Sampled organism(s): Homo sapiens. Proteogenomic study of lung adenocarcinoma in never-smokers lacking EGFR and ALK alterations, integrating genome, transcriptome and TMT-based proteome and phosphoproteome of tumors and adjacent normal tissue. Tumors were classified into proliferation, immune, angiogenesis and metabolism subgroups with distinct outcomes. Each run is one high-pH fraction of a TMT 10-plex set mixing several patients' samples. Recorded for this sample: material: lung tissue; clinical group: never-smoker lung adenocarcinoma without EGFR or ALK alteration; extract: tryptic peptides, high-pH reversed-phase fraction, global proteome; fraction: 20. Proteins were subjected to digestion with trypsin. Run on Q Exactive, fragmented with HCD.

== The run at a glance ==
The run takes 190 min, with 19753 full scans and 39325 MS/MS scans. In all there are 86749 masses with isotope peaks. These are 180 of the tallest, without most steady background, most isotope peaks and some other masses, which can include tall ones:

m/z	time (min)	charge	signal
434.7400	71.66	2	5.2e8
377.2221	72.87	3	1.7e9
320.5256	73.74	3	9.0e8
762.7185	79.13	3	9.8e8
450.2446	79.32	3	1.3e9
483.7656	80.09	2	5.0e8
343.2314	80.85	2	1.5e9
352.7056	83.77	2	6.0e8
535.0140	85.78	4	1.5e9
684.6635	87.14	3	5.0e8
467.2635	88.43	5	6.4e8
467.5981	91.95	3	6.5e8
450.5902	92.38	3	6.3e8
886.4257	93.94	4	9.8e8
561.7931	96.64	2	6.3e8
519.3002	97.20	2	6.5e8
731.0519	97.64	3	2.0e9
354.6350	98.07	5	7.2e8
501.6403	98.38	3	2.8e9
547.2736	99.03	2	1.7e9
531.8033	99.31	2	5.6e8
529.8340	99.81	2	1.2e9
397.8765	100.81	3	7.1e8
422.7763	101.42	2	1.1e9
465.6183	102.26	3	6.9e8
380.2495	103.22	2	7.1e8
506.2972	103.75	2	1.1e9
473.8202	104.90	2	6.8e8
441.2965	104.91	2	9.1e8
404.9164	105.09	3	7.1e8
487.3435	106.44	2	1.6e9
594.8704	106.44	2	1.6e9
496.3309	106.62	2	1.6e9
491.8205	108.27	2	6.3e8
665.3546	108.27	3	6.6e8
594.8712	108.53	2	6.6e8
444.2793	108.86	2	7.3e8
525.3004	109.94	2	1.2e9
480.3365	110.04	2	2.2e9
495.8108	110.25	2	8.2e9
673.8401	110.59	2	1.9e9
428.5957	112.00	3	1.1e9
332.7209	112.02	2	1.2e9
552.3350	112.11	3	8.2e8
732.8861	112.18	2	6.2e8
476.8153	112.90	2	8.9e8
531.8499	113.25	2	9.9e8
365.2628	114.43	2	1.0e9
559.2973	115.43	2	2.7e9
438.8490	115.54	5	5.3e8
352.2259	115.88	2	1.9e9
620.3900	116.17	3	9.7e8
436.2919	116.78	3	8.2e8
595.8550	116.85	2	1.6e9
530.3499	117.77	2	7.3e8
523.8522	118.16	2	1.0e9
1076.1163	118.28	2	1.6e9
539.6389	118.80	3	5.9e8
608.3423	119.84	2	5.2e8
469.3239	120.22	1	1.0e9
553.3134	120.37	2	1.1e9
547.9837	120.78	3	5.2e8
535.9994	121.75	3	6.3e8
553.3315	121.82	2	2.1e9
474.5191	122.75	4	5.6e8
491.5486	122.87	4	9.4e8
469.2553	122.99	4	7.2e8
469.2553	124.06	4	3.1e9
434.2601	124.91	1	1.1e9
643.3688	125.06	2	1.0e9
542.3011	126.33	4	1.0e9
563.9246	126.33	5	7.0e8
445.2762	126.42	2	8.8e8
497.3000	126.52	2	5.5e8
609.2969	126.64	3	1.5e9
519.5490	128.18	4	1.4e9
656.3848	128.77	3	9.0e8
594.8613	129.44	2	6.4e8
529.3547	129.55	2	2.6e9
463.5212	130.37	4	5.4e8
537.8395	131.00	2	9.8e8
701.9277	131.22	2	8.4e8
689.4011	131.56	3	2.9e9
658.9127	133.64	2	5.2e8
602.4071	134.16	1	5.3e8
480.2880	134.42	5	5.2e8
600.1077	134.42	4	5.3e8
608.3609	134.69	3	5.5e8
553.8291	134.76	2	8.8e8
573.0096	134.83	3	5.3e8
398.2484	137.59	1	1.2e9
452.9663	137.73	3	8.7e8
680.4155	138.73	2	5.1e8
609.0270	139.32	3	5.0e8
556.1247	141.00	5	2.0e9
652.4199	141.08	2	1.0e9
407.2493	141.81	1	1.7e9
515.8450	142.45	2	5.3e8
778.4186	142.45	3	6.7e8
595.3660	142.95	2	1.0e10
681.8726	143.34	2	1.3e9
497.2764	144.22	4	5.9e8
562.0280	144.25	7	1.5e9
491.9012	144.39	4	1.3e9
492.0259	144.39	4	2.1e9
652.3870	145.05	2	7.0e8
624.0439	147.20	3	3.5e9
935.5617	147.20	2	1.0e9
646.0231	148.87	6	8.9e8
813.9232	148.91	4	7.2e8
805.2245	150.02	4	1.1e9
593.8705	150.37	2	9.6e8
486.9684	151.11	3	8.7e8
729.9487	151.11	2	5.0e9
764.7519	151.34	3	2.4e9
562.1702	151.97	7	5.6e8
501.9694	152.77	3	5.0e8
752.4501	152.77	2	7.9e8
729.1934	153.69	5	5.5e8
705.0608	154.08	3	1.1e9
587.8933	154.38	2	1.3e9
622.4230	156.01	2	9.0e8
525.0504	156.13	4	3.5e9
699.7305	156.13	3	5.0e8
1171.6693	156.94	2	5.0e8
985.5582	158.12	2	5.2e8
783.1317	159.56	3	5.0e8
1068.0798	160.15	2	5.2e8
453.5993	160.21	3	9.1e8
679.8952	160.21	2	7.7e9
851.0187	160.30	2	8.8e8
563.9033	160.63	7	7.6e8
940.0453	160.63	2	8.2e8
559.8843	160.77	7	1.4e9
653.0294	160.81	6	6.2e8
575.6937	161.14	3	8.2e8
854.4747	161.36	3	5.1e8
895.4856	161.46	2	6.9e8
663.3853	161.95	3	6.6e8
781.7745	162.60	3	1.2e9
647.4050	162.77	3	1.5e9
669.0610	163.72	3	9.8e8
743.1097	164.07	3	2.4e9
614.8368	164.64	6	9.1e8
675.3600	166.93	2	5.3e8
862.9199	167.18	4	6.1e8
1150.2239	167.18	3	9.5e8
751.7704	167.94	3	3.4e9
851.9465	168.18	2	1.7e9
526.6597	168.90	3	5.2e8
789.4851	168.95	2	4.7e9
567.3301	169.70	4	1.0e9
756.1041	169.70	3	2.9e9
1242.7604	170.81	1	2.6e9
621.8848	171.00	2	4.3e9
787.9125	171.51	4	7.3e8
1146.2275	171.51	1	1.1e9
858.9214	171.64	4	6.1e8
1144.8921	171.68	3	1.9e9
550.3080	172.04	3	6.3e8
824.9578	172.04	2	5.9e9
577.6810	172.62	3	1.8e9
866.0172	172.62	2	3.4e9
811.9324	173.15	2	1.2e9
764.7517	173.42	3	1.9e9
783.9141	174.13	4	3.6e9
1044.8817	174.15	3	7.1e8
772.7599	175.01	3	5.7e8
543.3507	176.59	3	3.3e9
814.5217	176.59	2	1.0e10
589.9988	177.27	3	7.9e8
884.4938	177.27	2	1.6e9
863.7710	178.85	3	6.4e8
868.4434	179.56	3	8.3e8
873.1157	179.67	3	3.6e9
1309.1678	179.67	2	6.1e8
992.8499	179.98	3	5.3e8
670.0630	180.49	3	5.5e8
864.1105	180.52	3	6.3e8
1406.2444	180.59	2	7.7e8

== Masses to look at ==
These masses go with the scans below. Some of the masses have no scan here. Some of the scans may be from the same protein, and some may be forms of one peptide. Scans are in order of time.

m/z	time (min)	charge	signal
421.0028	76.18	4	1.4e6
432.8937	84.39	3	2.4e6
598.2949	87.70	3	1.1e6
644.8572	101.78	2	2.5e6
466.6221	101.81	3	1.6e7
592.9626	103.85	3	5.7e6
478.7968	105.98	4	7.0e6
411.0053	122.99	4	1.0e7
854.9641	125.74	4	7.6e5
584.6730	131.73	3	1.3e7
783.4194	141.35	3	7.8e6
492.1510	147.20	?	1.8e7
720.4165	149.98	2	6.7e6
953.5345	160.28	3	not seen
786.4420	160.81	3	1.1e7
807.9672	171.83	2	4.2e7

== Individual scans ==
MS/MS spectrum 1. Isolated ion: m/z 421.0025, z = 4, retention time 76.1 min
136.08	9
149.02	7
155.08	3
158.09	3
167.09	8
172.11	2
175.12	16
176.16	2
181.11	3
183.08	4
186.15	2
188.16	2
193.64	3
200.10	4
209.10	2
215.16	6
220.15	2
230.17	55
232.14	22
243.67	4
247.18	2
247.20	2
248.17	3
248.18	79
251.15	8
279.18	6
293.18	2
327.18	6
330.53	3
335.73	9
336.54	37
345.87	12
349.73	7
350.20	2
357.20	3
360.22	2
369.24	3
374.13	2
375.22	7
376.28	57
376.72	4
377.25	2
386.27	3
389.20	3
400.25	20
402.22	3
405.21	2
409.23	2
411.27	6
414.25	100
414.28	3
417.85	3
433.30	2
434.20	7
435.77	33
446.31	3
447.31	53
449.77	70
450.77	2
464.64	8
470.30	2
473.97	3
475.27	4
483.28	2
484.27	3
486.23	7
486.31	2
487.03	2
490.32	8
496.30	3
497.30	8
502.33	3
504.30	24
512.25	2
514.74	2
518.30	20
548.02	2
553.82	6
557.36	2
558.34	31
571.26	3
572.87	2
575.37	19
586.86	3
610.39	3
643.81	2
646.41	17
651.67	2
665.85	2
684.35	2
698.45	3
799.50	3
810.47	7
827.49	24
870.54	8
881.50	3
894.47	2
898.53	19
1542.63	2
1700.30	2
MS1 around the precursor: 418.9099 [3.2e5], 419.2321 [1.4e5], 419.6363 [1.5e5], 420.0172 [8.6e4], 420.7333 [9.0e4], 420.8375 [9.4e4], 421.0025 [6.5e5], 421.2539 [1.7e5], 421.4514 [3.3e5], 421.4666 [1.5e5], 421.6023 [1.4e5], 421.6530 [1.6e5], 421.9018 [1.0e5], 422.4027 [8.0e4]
Suggested sequence: [+229.1629]-RQLAEAHAQAK[+229.1629] (0.99)
Protein: Plectin (PLEC, Q15149)
Fragment annotation:
y1+: 376.28
y2+: 447.31
y3+: 575.37
y4+: 646.41
b1+: 386.27
b1++: 193.64
b4+: 698.45
b4++: 349.73
b5+: 827.49
b5++: 414.25
b6+: 898.53
b6++: 449.77
b7++: 518.30
b7+++: 345.87
b8++: 553.82
y3-H2O+: 557.36
y3-NH3+: 558.34
b2-NH3+: 497.30
b3-NH3+: 610.39
b5-NH3+: 810.47
b6-NH3+: 881.50
a5+: 799.50
a6+: 870.54
internal AQ-CO: 172.11
internal AH-CO: 181.11
internal AQ: 200.10
internal AH: 209.10
intact tag: 230.17

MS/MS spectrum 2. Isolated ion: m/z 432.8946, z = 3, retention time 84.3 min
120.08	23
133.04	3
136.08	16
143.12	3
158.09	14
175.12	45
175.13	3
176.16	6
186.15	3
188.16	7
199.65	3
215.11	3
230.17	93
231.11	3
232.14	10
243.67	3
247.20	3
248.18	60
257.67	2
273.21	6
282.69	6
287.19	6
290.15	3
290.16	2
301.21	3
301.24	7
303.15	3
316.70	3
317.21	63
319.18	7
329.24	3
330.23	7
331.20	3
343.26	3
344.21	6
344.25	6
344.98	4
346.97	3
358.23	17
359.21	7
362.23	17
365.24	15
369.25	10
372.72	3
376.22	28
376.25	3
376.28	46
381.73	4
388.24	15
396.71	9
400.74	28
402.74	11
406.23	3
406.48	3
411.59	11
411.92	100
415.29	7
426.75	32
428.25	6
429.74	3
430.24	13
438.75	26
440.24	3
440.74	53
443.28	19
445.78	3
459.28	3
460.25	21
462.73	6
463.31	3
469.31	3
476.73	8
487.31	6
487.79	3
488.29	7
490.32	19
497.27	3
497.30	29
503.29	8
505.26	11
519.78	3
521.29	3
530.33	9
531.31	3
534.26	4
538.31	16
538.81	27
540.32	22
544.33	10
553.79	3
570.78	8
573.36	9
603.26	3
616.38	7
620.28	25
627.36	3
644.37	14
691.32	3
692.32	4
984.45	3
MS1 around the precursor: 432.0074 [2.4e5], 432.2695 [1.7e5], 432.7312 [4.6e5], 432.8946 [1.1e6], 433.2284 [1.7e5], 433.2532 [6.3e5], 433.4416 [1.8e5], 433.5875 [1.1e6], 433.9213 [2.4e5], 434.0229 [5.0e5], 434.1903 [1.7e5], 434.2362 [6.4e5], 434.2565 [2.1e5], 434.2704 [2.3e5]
Suggested sequence: [+229.1629]-GAYRDC[+57.0215]LGR (0.90)
Protein: Plectin (PLEC, Q15149)
Fragment annotation:
y1+: 175.12
y2+: 232.14
y4+: 505.26
y5+: 620.28
b1+: 287.19
b2+: 358.23
b3+: 521.29
b5++: 396.71
b6++: 476.73
y1-NH3+: 158.09
y2-NH3+: 215.11
y5-NH3+: 603.26
a2+: 330.23
imm C(cam): 133.04
imm Y: 136.08
intact tag: 230.17

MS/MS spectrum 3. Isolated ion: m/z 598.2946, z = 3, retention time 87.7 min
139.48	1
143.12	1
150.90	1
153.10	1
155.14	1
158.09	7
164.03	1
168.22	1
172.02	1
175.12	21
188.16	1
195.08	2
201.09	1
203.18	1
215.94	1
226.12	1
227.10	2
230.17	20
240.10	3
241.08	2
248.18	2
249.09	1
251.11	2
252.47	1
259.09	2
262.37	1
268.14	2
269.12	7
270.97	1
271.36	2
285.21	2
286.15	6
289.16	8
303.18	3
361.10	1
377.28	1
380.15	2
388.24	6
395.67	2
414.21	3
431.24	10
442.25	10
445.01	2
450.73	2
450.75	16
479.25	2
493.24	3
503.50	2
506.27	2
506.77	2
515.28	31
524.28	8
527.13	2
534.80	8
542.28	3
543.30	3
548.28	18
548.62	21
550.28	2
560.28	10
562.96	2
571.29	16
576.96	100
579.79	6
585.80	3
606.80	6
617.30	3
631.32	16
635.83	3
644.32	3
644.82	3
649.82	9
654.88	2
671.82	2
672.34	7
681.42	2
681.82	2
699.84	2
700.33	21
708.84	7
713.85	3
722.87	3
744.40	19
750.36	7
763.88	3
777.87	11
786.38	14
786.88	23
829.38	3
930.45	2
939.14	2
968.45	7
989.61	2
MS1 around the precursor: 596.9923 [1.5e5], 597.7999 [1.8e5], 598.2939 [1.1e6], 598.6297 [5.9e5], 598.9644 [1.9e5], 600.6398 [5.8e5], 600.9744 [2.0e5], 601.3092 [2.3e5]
Suggested sequence: [+229.1629]-M[+15.9949]EEEERLAEQQR (0.99)
Protein: Plectin (PLEC, Q15149)
Fragment annotation:
y1+: 175.12
y2+: 303.18
y3+: 431.24
y4+: 560.28
y5+: 631.32
y6+: 744.40
y7++: 450.75
y8++: 515.28
y9++: 579.79
y10++: 644.32
y11++: 708.84
b8++: 617.30
b9++: 681.82
y1-NH3+: 158.09
y2-NH3+: 286.15
y3-NH3+: 414.21
y8-H2O++: 506.27
y8-NH3++: 506.77
b2-CH4SO+: 442.25
b3-CH4SO+: 571.29
b4-CH4SO+: 700.33
b5-CH4SO+: 829.38
precursor-CH4SO+++: 576.96
intact tag: 230.17
y10++ isotope: 644.82

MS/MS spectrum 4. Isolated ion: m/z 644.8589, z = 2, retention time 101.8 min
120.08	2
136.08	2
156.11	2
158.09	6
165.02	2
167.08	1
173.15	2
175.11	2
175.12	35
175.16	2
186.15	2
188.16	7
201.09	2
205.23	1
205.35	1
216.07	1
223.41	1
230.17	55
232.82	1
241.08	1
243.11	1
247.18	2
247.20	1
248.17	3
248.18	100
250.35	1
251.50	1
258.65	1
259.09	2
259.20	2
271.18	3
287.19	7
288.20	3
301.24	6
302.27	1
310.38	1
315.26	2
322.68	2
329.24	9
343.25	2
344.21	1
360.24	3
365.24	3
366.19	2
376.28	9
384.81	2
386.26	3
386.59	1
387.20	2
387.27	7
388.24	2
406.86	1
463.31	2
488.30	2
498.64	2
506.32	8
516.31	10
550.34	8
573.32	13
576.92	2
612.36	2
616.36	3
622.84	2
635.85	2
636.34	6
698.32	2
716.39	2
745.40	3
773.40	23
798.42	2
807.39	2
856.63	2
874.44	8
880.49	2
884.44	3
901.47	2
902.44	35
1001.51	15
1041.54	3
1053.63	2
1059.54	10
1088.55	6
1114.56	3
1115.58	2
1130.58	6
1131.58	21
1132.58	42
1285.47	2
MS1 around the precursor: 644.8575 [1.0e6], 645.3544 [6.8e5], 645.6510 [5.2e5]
Suggested sequence: [+229.1629]-GTQGAEEVLR (0.99)
Protein: Plectin (PLEC, Q15149)
Fragment annotation:
y1+: 175.12
y2+: 288.20
y3+: 387.27
y4+: 516.31
y6+: 716.39
y8+: 901.47
b1+: 287.19
b2+: 388.24
b4+: 573.32
b6+: 773.40
b7+: 902.44
b8+: 1001.51
y1-NH3+: 158.09
y2-NH3+: 271.18
b7-H2O+: 884.44
a1+: 259.20
a2+: 360.24
a3+: 488.30
a6+: 745.40
a7+: 874.44
precursor-H2O++: 635.85
precursor-NH3++: 636.34
intact tag: 230.17

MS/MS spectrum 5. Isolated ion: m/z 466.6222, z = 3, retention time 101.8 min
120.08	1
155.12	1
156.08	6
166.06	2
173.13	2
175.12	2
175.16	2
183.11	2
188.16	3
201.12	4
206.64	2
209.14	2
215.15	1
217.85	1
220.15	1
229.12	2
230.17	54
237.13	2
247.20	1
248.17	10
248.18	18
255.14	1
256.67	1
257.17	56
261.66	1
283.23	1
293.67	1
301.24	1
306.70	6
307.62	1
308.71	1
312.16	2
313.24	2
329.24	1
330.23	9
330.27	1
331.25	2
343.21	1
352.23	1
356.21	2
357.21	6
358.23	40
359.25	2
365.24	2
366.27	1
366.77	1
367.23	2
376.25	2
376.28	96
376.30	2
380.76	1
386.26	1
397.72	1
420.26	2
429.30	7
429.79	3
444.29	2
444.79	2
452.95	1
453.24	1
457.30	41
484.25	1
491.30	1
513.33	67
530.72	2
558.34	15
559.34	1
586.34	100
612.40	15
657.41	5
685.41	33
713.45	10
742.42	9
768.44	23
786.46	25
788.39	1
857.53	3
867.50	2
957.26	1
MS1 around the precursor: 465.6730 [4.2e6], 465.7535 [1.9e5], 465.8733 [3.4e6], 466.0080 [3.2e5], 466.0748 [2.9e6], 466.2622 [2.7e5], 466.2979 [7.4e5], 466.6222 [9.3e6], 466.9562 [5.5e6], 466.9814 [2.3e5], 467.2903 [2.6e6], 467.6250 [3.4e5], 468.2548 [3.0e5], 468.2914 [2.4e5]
Suggested sequence: [+229.1629]-QVEVTVHK[+229.1629] (0.99)
Protein: Plectin (PLEC, Q15149)
Fragment annotation:
y1+: 376.28
y2+: 513.33
y2++: 257.17
y3+: 612.40
y3++: 306.70
y4+: 713.45
b1+: 358.23
b2+: 457.30
b3+: 586.34
b4+: 685.41
b5+: 786.46
y1-NH3+: 359.25
b5-H2O+: 768.44
a1+: 330.23
a2+: 429.30
a3+: 558.34
a4+: 657.41
internal VT-CO: 173.13
internal VT-H2O: 183.11
internal VT: 201.12
internal VH-CO: 209.14
internal VE: 229.12
internal VH: 237.13
intact tag: 230.17

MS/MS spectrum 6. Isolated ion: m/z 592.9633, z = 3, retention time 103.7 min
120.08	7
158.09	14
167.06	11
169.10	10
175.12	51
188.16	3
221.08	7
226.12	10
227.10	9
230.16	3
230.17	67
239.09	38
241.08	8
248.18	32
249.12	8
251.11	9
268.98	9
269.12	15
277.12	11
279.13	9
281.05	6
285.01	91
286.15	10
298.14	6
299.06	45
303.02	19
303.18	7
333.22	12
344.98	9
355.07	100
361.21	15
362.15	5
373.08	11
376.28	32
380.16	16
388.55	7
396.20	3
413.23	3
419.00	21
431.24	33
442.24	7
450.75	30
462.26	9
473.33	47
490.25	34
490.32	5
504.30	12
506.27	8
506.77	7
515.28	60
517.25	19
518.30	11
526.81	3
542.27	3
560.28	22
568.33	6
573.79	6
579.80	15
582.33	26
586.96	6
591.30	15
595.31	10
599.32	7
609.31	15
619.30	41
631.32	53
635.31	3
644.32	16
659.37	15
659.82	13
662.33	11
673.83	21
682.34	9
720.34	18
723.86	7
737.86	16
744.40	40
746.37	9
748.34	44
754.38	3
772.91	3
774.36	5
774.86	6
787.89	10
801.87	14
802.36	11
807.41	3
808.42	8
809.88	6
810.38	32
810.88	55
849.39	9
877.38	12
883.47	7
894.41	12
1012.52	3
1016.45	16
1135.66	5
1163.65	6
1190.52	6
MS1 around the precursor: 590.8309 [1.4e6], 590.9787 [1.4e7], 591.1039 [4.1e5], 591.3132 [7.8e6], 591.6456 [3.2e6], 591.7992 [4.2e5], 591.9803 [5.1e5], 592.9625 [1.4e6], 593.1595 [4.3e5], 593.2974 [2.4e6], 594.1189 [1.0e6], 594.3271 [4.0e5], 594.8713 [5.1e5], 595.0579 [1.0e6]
Against scan 3, this peptide measures about 15.99 Da lighter. Recurring here: scan 3's y3+, y4+, y5+, y6+, y7++, y8++, y9++ and y10++. Shifted by that mass, divided by the ion's charge: that scan's b8++ to 609.31, b9++ to 673.83.
Suggested sequence: [+229.1629]-MEEEERLAEQQR (0.99)
Protein: Plectin (PLEC, Q15149)
Fragment annotation:
y1+: 175.12
y2+: 303.18
y3+: 431.24
y4+: 560.28
y5+: 631.32
y6+: 744.40
y7++: 450.75
y8++: 515.28
y9++: 579.80
y10++: 644.32
b1+: 361.21
b2+: 490.25
b3+: 619.30
b4+: 748.34
b5+: 877.38
b6++: 517.25
b7++: 573.79
b8++: 609.31
b9++: 673.83
b10++: 737.86
y1-NH3+: 158.09
y2-NH3+: 286.15
y3-H2O+: 413.23
y4-H2O+: 542.27
y7-NH3+: 883.47
y7-NH3++: 442.24
y8-NH3+: 1012.52
y8-H2O++: 506.27
y10-H2O++: 635.31
b6-NH3+: 1016.45
a1+: 333.22
a2+: 462.26
a3+: 591.30
a4+: 720.34
a5+: 849.39
precursor-H2O+++: 586.96
intact tag: 230.17

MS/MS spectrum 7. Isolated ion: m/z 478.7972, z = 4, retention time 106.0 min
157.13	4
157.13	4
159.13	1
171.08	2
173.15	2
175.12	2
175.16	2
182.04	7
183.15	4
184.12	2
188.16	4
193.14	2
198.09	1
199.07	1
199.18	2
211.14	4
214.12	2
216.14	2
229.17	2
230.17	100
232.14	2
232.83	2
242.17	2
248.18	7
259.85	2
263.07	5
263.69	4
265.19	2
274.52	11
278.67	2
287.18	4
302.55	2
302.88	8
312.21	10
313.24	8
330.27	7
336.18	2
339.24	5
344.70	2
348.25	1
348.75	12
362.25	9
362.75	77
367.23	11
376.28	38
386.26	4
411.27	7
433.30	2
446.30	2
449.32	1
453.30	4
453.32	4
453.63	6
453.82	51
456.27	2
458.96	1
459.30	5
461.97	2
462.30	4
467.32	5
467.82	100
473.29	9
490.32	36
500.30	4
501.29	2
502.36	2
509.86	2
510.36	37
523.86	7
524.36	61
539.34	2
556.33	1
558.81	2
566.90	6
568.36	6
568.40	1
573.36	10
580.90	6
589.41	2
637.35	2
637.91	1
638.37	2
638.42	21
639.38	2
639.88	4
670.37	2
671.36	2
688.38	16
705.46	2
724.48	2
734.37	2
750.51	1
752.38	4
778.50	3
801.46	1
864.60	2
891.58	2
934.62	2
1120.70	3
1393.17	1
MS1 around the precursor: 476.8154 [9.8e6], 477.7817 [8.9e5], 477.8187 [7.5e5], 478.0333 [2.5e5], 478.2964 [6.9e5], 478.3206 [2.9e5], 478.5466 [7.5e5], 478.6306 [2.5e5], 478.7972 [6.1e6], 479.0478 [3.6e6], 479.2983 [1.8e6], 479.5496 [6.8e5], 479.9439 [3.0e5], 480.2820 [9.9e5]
Suggested sequence: [+229.1629]-HK[+229.1629]PLLIDM[+15.9949]NK[+229.1629] (0.99)
Protein: Plectin (PLEC, Q15149)
Fragment annotation:
y1+: 376.28
y2+: 490.32
y3+: 637.35
y4+: 752.38
b1+: 367.23
b1++: 184.12
b2+: 724.48
b2++: 362.75
b2+++: 242.17
b3++: 411.27
b3+++: 274.52
b4+: 934.62
b4++: 467.82
b4+++: 312.21
b5++: 524.36
b6++: 580.90
b7++: 638.42
y2-NH3+: 473.29
y3-CH4SO+: 573.36
y4-CH4SO+: 688.38
y4-H2O+: 734.37
b4-NH3++: 459.30
a1+: 339.24
internal PL-CO: 183.15
internal PL: 211.14
internal DM[+15.9949]: 263.07
internal K[+229.1629]PL: 568.40
intact tag: 230.17

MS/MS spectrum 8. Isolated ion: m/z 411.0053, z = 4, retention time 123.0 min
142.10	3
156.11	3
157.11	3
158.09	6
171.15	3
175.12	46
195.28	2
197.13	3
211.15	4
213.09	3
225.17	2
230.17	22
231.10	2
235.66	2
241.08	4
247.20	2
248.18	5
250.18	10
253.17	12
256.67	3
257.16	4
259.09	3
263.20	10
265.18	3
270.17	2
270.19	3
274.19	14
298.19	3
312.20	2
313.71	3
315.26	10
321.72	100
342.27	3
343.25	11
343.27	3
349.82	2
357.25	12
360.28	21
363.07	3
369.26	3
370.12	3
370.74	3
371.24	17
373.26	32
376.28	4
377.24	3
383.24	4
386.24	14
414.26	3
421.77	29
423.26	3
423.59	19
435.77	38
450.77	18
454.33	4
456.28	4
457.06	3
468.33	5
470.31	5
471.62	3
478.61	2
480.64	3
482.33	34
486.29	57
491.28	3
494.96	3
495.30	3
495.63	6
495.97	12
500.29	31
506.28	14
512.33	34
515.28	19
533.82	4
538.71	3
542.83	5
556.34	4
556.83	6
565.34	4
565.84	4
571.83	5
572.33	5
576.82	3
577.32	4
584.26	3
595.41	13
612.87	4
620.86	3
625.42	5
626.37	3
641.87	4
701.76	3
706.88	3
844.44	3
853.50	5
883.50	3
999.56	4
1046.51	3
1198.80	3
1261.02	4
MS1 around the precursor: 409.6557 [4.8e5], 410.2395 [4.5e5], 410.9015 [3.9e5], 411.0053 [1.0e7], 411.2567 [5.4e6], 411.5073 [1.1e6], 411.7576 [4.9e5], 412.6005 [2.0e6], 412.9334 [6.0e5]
Suggested sequence: [+229.1629]-LRIEEEIRVVR (0.99)
Protein: Plectin (PLEC, Q15149)
Fragment annotation:
y1+: 175.12
y2+: 274.19
y3+: 373.26
y4++: 265.18
y5++: 321.72
y6++: 386.24
y7++: 450.77
y8++: 515.28
y9++: 571.83
b1+: 343.25
b2++: 250.18
b4++: 371.24
b5++: 435.77
b6+: 999.56
b6++: 500.29
b7++: 556.83
b8+++: 423.59
y1-H2O+: 157.11
y1-NH3+: 158.09
y2-NH3+: 257.16
y4-NH3+: 512.33
y4-NH3++: 256.67
y5-NH3+: 625.42
y6-H2O++: 377.24
y7-NH3+: 883.50
y8-H2O++: 506.28
b2-NH3+: 482.33
b3-NH3+: 595.41
b5-NH3+: 853.50
b6-H2O++: 491.28
b8-NH3++: 626.37
a1+: 315.26
internal EE-CO: 231.10
internal EE-H2O: 241.08
internal EE: 259.09
internal RI: 270.19
internal IRV: 369.26
internal IRVV: 468.33
intact tag: 230.17
y9++ isotope: 572.33

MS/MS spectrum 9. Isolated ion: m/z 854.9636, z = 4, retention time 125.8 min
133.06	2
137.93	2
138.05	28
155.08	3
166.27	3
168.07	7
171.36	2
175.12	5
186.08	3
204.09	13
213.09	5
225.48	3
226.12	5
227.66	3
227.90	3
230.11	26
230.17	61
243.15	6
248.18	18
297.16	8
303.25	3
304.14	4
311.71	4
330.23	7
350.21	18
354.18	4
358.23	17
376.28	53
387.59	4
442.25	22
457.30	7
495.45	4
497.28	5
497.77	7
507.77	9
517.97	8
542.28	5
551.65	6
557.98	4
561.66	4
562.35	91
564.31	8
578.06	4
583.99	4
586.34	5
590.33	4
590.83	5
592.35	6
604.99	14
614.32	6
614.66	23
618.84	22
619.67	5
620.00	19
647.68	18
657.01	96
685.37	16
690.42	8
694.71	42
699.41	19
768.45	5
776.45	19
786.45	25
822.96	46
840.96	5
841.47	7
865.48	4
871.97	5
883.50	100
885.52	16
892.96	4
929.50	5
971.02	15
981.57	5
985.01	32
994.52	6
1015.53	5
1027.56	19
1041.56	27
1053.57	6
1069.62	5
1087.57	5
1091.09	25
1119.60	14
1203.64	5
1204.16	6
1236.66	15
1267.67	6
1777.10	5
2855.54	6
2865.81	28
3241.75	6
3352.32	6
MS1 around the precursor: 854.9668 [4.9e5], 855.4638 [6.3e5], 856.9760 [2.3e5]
Against scan 5, this peptide measures about 2018.98 Da heavier. Recurring here: that scan's b1+, b2+, b3+, b5+ and y1+.
Suggested sequence: [+229.1629]-QVEVTVHK[+229.1629]GDEC[+57.0215]QLVGPAQPSHWK[+229.1629] (0.99)
Protein: Plectin (PLEC, Q15149)
Fragment annotation:
y1+: 376.28
y2+: 562.35
y3+: 699.41
y3++: 350.21
y5+: 883.50
y5++: 442.25
y8++: 590.33
y9+: 1236.66
y9++: 618.84
b1+: 358.23
b2+: 457.30
b3+: 586.34
b5+: 786.45
b6+: 885.52
b8++: 690.42
b10++: 776.45
b10+++: 517.97
b11++: 840.96
b12+++: 614.32
b13++: 985.01
b13+++: 657.01
b14++: 1041.56
b14+++: 694.71
b15++: 1091.09
b16++: 1119.60
b18++: 1203.64
b19++: 1267.67
y6-NH3+: 994.52
y6-H2O++: 497.28
y6-NH3++: 497.77
b5-H2O+: 768.45
a1+: 330.23
internal GP: 155.08
internal QP: 226.12
internal PAQ: 297.16
internal GPAQ: 354.18
intact tag: 230.17
y8++ isotope: 590.83
b11++ isotope: 841.47

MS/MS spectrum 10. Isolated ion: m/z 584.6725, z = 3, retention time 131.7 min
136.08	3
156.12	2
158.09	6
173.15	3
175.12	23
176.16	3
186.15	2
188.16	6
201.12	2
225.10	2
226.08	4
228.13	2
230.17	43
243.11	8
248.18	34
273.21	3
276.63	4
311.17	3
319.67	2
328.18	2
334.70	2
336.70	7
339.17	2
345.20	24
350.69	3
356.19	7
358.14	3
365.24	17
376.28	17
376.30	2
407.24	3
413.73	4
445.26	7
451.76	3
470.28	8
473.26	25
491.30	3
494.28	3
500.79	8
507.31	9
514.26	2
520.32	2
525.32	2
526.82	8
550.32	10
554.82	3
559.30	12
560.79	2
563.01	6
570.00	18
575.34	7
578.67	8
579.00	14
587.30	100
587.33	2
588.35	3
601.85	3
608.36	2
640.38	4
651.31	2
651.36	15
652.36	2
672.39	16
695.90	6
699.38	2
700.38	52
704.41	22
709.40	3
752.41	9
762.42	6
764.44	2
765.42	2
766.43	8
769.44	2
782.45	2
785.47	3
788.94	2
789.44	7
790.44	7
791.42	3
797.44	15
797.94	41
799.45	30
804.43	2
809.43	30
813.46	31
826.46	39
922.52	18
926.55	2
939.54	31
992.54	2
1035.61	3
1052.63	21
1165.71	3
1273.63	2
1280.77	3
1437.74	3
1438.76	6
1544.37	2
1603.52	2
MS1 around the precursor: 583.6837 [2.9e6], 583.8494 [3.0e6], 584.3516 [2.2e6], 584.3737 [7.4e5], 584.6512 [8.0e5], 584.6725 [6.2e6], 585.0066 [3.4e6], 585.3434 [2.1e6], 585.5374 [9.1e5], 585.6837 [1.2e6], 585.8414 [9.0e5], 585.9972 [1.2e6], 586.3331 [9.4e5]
Suggested sequence: [+229.1629]-DQLRAIYEVLFR (0.70) / something unlisted (0.30)
Protein: Plectin (PLEC, Q15149), if the peptide is right
Fragment annotation:
y1+: 175.12
y6+: 826.46
y6++: 413.73
y7+: 939.54
y7++: 470.28
y10++: 640.38
y11++: 704.41
b1+: 345.20
b2+: 473.26
b5+: 813.46
b5++: 407.24
b6+: 926.55
b11++: 789.44
y1-NH3+: 158.09
y6-NH3+: 809.43
y7-NH3+: 922.52
y8-H2O+: 992.54
y11-NH3++: 695.90
a2+: 445.26
precursor-H2O+++: 578.67
precursor-NH3+++: 579.00
imm Y: 136.08
intact tag: 230.17

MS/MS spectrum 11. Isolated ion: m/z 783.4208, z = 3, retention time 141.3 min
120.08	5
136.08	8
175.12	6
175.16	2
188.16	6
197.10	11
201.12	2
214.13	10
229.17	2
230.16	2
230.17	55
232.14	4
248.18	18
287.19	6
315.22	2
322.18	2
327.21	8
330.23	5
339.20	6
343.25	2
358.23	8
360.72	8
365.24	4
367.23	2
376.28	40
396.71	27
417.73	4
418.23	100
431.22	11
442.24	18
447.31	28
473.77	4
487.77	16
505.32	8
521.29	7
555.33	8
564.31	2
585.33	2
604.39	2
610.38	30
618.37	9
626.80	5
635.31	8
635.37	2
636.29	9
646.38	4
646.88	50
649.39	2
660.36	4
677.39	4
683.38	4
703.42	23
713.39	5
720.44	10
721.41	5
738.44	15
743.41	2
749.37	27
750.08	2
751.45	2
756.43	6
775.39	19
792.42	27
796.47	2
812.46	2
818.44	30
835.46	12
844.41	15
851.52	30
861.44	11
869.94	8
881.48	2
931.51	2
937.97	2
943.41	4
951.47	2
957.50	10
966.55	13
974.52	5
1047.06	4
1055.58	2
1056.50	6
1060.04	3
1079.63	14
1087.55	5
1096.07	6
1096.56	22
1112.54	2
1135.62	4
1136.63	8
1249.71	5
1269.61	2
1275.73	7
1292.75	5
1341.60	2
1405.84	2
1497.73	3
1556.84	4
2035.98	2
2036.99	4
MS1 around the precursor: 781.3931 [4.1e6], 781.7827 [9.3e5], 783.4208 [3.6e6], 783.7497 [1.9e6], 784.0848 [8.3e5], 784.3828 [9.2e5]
Relative to scan 2, this peptide measures about 1051.58 Da heavier. The peaks in common include that scan's b1+, b2+, b3+ and b5++. Moved by the same mass: scan 2's y4+ to 1556.84 (y11+ here).
Suggested sequence: [+229.1629]-GAYRDC[+47.9847]LGRLDLQYAK[+229.1629] (0.90)
Protein: Plectin (PLEC, Q15149)
Fragment annotation:
y1+: 376.28
y2+: 447.31
y3+: 610.38
y4+: 738.44
y5+: 851.52
y6+: 966.55
y7+: 1079.63
y8++: 618.37
y9+: 1292.75
y9++: 646.88
y10+: 1405.84
y10++: 703.42
y11+: 1556.84
b1+: 287.19
b2+: 358.23
b3+: 521.29
b4+: 677.39
b4++: 339.20
b5+: 792.42
b5++: 396.71
b6+: 943.41
b7+: 1056.50
b9+: 1269.61
b9++: 635.31
b11+: 1497.73
b11++: 749.37
b13++: 869.94
b14++: 951.47
y4-NH3+: 721.41
y9-NH3+: 1275.73
b4-NH3+: 660.36
b5-NH3+: 775.39
b9-NH3++: 626.80
a2+: 330.23
internal GR: 214.13
internal LGR: 327.21
internal GRLD: 442.24
imm Y: 136.08
intact tag: 230.17

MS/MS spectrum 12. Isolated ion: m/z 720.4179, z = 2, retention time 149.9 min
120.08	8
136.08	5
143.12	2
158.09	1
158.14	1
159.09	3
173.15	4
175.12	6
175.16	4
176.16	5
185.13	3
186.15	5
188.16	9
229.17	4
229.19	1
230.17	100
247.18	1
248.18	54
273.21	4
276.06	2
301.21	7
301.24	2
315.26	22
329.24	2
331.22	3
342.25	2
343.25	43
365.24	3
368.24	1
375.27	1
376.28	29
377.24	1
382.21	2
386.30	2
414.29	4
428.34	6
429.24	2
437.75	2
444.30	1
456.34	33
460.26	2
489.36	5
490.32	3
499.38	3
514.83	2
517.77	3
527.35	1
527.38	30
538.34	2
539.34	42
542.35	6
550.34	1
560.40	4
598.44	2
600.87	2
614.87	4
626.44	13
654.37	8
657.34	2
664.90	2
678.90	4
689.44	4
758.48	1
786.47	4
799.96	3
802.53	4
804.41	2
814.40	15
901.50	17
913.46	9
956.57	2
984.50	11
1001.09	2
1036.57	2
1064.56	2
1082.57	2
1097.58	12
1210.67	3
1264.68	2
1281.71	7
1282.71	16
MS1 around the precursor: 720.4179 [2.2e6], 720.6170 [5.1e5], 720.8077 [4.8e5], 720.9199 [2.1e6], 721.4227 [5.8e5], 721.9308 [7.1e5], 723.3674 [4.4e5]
Suggested sequence: [+229.1629]-LLAVC[+57.0215]DYK[+229.1629] (0.99)
Protein: Plectin (PLEC, Q15149)
Fragment annotation:
y1+: 376.28
y2+: 539.34
y3+: 654.37
y4+: 814.40
y5+: 913.46
y6+: 984.50
y7+: 1097.58
b1+: 343.25
b2+: 456.34
b3+: 527.38
b4+: 626.44
b5+: 786.47
b6+: 901.50
b7+: 1064.56
a1+: 315.26
a2+: 428.34
a3+: 499.38
a4+: 598.44
a5+: 758.48
a7+: 1036.57
internal LA: 185.13
internal C[+57.0215]D: 276.06
imm Y: 136.08
intact tag: 230.17

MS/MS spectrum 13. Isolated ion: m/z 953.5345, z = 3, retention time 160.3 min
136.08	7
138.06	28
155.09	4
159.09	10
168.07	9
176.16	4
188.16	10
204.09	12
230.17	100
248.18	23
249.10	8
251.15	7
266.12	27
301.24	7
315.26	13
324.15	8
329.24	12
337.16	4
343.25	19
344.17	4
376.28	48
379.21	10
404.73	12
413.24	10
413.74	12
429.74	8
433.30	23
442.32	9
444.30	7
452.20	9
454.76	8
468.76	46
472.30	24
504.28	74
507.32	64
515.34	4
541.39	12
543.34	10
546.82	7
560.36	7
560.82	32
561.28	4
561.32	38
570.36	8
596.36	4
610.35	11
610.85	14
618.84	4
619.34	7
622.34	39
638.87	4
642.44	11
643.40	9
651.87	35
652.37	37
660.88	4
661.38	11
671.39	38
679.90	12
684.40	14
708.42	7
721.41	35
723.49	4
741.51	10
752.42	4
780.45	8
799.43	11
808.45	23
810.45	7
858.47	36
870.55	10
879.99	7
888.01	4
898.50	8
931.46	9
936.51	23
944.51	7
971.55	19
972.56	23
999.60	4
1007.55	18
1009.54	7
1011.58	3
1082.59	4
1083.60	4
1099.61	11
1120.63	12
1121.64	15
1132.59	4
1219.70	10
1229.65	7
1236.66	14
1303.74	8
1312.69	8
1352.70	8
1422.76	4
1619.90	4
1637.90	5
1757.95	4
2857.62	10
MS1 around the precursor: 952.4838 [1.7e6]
Suggested sequence: [+229.1629]-LEAQHQALVTLWHQLHVDMK[+229.1629] as its M+3 isotope (0.99)
Protein: Plectin (PLEC, Q15149)
Fragment annotation:
y1+: 376.28
y2+: 507.32
y3+: 622.34
y4+: 721.41
y5+: 858.47
y5++: 429.74
y6+: 971.55
y7+: 1099.61
y8+: 1236.66
y8++: 618.84
y9+: 1422.76
b1+: 343.25
b2+: 472.30
b3+: 543.34
b4+: 671.39
b5+: 808.45
b5++: 404.73
b6+: 936.51
b6++: 468.76
b7+: 1007.55
b7++: 504.28
b8+: 1120.63
b8++: 560.82
b9+: 1219.70
b9++: 610.35
b10++: 660.88
b12+: 1619.90
b12++: 810.45
y7-NH3+: 1082.59
b10-H2O++: 651.87
b11-H2O++: 708.42
a1+: 315.26
a2+: 444.30
a3+: 515.34
a4+: 643.40
internal LH: 251.15
internal QH: 266.12
internal WH: 324.15
internal AQH: 337.16
internal HQL: 379.21
internal WHQ: 452.20
imm W: 159.09
intact tag: 230.17
b8++ isotope: 561.32
b9++ isotope: 610.85
y8++ isotope: 619.34
b10-H2O++ isotope: 652.37
b10++ isotope: 661.38
y6+ isotope: 972.56
y7-NH3+ isotope: 1083.60
b8+ isotope: 1121.64

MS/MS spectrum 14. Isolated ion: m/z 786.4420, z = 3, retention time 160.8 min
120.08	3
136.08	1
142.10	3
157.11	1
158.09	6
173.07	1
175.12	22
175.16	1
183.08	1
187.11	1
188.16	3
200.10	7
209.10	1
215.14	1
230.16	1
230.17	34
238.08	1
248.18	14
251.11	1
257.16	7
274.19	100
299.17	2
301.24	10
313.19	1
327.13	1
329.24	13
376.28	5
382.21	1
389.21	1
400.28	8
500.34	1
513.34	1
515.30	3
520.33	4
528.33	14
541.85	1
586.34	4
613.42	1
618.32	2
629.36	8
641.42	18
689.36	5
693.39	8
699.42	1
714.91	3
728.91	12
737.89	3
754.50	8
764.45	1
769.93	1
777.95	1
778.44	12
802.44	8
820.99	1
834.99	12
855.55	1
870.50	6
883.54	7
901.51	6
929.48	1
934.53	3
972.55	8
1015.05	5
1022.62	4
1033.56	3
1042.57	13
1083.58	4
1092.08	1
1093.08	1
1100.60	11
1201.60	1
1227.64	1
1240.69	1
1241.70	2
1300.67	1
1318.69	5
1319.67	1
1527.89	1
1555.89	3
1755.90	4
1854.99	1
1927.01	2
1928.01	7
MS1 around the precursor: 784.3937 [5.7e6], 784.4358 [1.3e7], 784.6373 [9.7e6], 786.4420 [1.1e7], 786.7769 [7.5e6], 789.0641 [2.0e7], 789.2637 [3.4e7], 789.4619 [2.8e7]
Suggested sequence: [+229.1629]-VAQLLERW[+31.9898]QAVLAQTDVR (0.90)
Protein: Plectin (PLEC, Q15149)
Fragment annotation:
y1+: 175.12
y2+: 274.19
y3+: 389.21
y5+: 618.32
y6+: 689.36
y7+: 802.44
y8+: 901.51
y9+: 972.55
y10+: 1100.60
y11+: 1318.69
y12++: 737.89
y17++: 1015.05
b1+: 329.24
b2+: 400.28
b3+: 528.33
b4+: 641.42
b5+: 754.50
b6+: 883.54
b7++: 520.33
b8++: 629.36
b9++: 693.39
b10++: 728.91
b11+: 1555.89
b11++: 778.44
b12++: 834.99
b13++: 870.50
b14++: 934.53
b16++: 1042.57
y1-H2O+: 157.11
y1-NH3+: 158.09
y2-NH3+: 257.16
y10-NH3+: 1083.58
y11-H2O+: 1300.67
b7-NH3+: 1022.62
b8-NH3+: 1240.69
b11-NH3++: 769.93
b16-H2O++: 1033.56
a1+: 301.24
a3+: 500.34
a4+: 613.42
a6+: 855.55
a11+: 1527.89
internal AQ: 200.10
internal QAV: 299.17
internal AQL: 313.19
intact tag: 230.17

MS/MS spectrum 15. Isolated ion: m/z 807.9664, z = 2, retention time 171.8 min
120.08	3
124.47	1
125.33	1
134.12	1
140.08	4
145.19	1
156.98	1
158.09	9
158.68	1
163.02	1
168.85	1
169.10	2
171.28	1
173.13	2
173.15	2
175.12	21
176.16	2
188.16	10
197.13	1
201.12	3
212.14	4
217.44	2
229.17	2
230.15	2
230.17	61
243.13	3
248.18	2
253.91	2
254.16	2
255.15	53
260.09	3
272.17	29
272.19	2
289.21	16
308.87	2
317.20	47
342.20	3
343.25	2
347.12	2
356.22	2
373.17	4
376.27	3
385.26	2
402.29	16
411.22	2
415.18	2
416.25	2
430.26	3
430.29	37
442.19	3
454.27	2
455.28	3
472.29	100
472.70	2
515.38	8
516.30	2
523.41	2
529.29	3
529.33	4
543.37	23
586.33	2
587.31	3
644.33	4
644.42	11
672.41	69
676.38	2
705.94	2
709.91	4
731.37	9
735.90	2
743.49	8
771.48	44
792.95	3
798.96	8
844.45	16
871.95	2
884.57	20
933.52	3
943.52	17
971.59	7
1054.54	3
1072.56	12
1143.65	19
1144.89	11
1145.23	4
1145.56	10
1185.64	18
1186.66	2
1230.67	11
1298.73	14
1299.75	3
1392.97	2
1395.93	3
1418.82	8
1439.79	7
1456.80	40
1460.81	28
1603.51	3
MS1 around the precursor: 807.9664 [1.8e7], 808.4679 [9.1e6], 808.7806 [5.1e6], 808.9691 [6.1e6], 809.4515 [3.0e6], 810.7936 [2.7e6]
Suggested sequence: [+229.1629]-SLLEVLSGDSLPR (0.99)
Protein: Plectin (PLEC, Q15149)
Fragment annotation:
y1+: 175.12
y2+: 272.17
y3+: 385.26
y4+: 472.29
y5+: 587.31
y6+: 644.33
y7+: 731.37
y8+: 844.45
y9+: 943.52
y10+: 1072.56
y11+: 1185.64
y12+: 1298.73
b1+: 317.20
b2+: 430.29
b3+: 543.37
b4+: 672.41
b5+: 771.48
b6+: 884.57
b7+: 971.59
b9+: 1143.65
b10+: 1230.67
y1-NH3+: 158.09
y2-H2O+: 254.16
y2-NH3+: 255.15
y4-H2O+: 454.27
y10-H2O+: 1054.54
a1+: 289.21
a2+: 402.29
a3+: 515.38
a4+: 644.42
a5+: 743.49
precursor-H2O++: 798.96
internal LS-CO: 173.13
internal LS: 201.12
internal LE: 243.13
internal SGD: 260.09
internal LEV: 342.20
internal SGDS: 347.12
internal LLE: 356.22
internal LSGD: 373.17
internal LLEV: 455.28
intact tag: 230.17

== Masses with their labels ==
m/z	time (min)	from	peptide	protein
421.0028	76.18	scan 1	[+229.1629]-RQLAEAHAQAK[+229.1629]	PLEC
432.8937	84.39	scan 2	[+229.1629]-GAYRDC[+57.0215]LGR	PLEC
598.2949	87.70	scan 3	[+229.1629]-M[+15.9949]EEEERLAEQQR	PLEC
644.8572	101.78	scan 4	[+229.1629]-GTQGAEEVLR	PLEC
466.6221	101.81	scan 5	[+229.1629]-QVEVTVHK[+229.1629]	PLEC
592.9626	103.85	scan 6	[+229.1629]-MEEEERLAEQQR	PLEC
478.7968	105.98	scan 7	[+229.1629]-HK[+229.1629]PLLIDM[+15.9949]NK[+229.1629]	PLEC
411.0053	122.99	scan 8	[+229.1629]-LRIEEEIRVVR	PLEC
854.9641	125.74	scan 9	[+229.1629]-QVEVTVHK[+229.1629]GDEC[+57.0215]QLVGPAQPSHWK[+229.1629]	PLEC
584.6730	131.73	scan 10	[+229.1629]-DQLRAIYEVLFR (uncertain)	PLEC, if the peptide is right
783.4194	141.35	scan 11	[+229.1629]-GAYRDC[+47.9847]LGRLDLQYAK[+229.1629]	PLEC
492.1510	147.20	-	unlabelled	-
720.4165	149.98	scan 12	[+229.1629]-LLAVC[+57.0215]DYK[+229.1629]	PLEC
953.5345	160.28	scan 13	[+229.1629]-LEAQHQALVTLWHQLHVDMK[+229.1629] as its M+3 isotope	PLEC
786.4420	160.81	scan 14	[+229.1629]-VAQLLERW[+31.9898]QAVLAQTDVR	PLEC
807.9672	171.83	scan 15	[+229.1629]-SLLEVLSGDSLPR	PLEC

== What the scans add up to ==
- Scans 1, 2, 3, 4, 5, 6, 7, 8, 9, 11, 12, 13, 14 and 15: 13 peptides of Plectin (PLEC, Q15149). These scans cover residues 215-227, 337-346, 725-740, 946-977, 1009-1028, 1234-1243, 1318-1335, 1481-1492, 1510-1520 and 1585-1595 of its 4684 residues. Scan 10 may belong here too.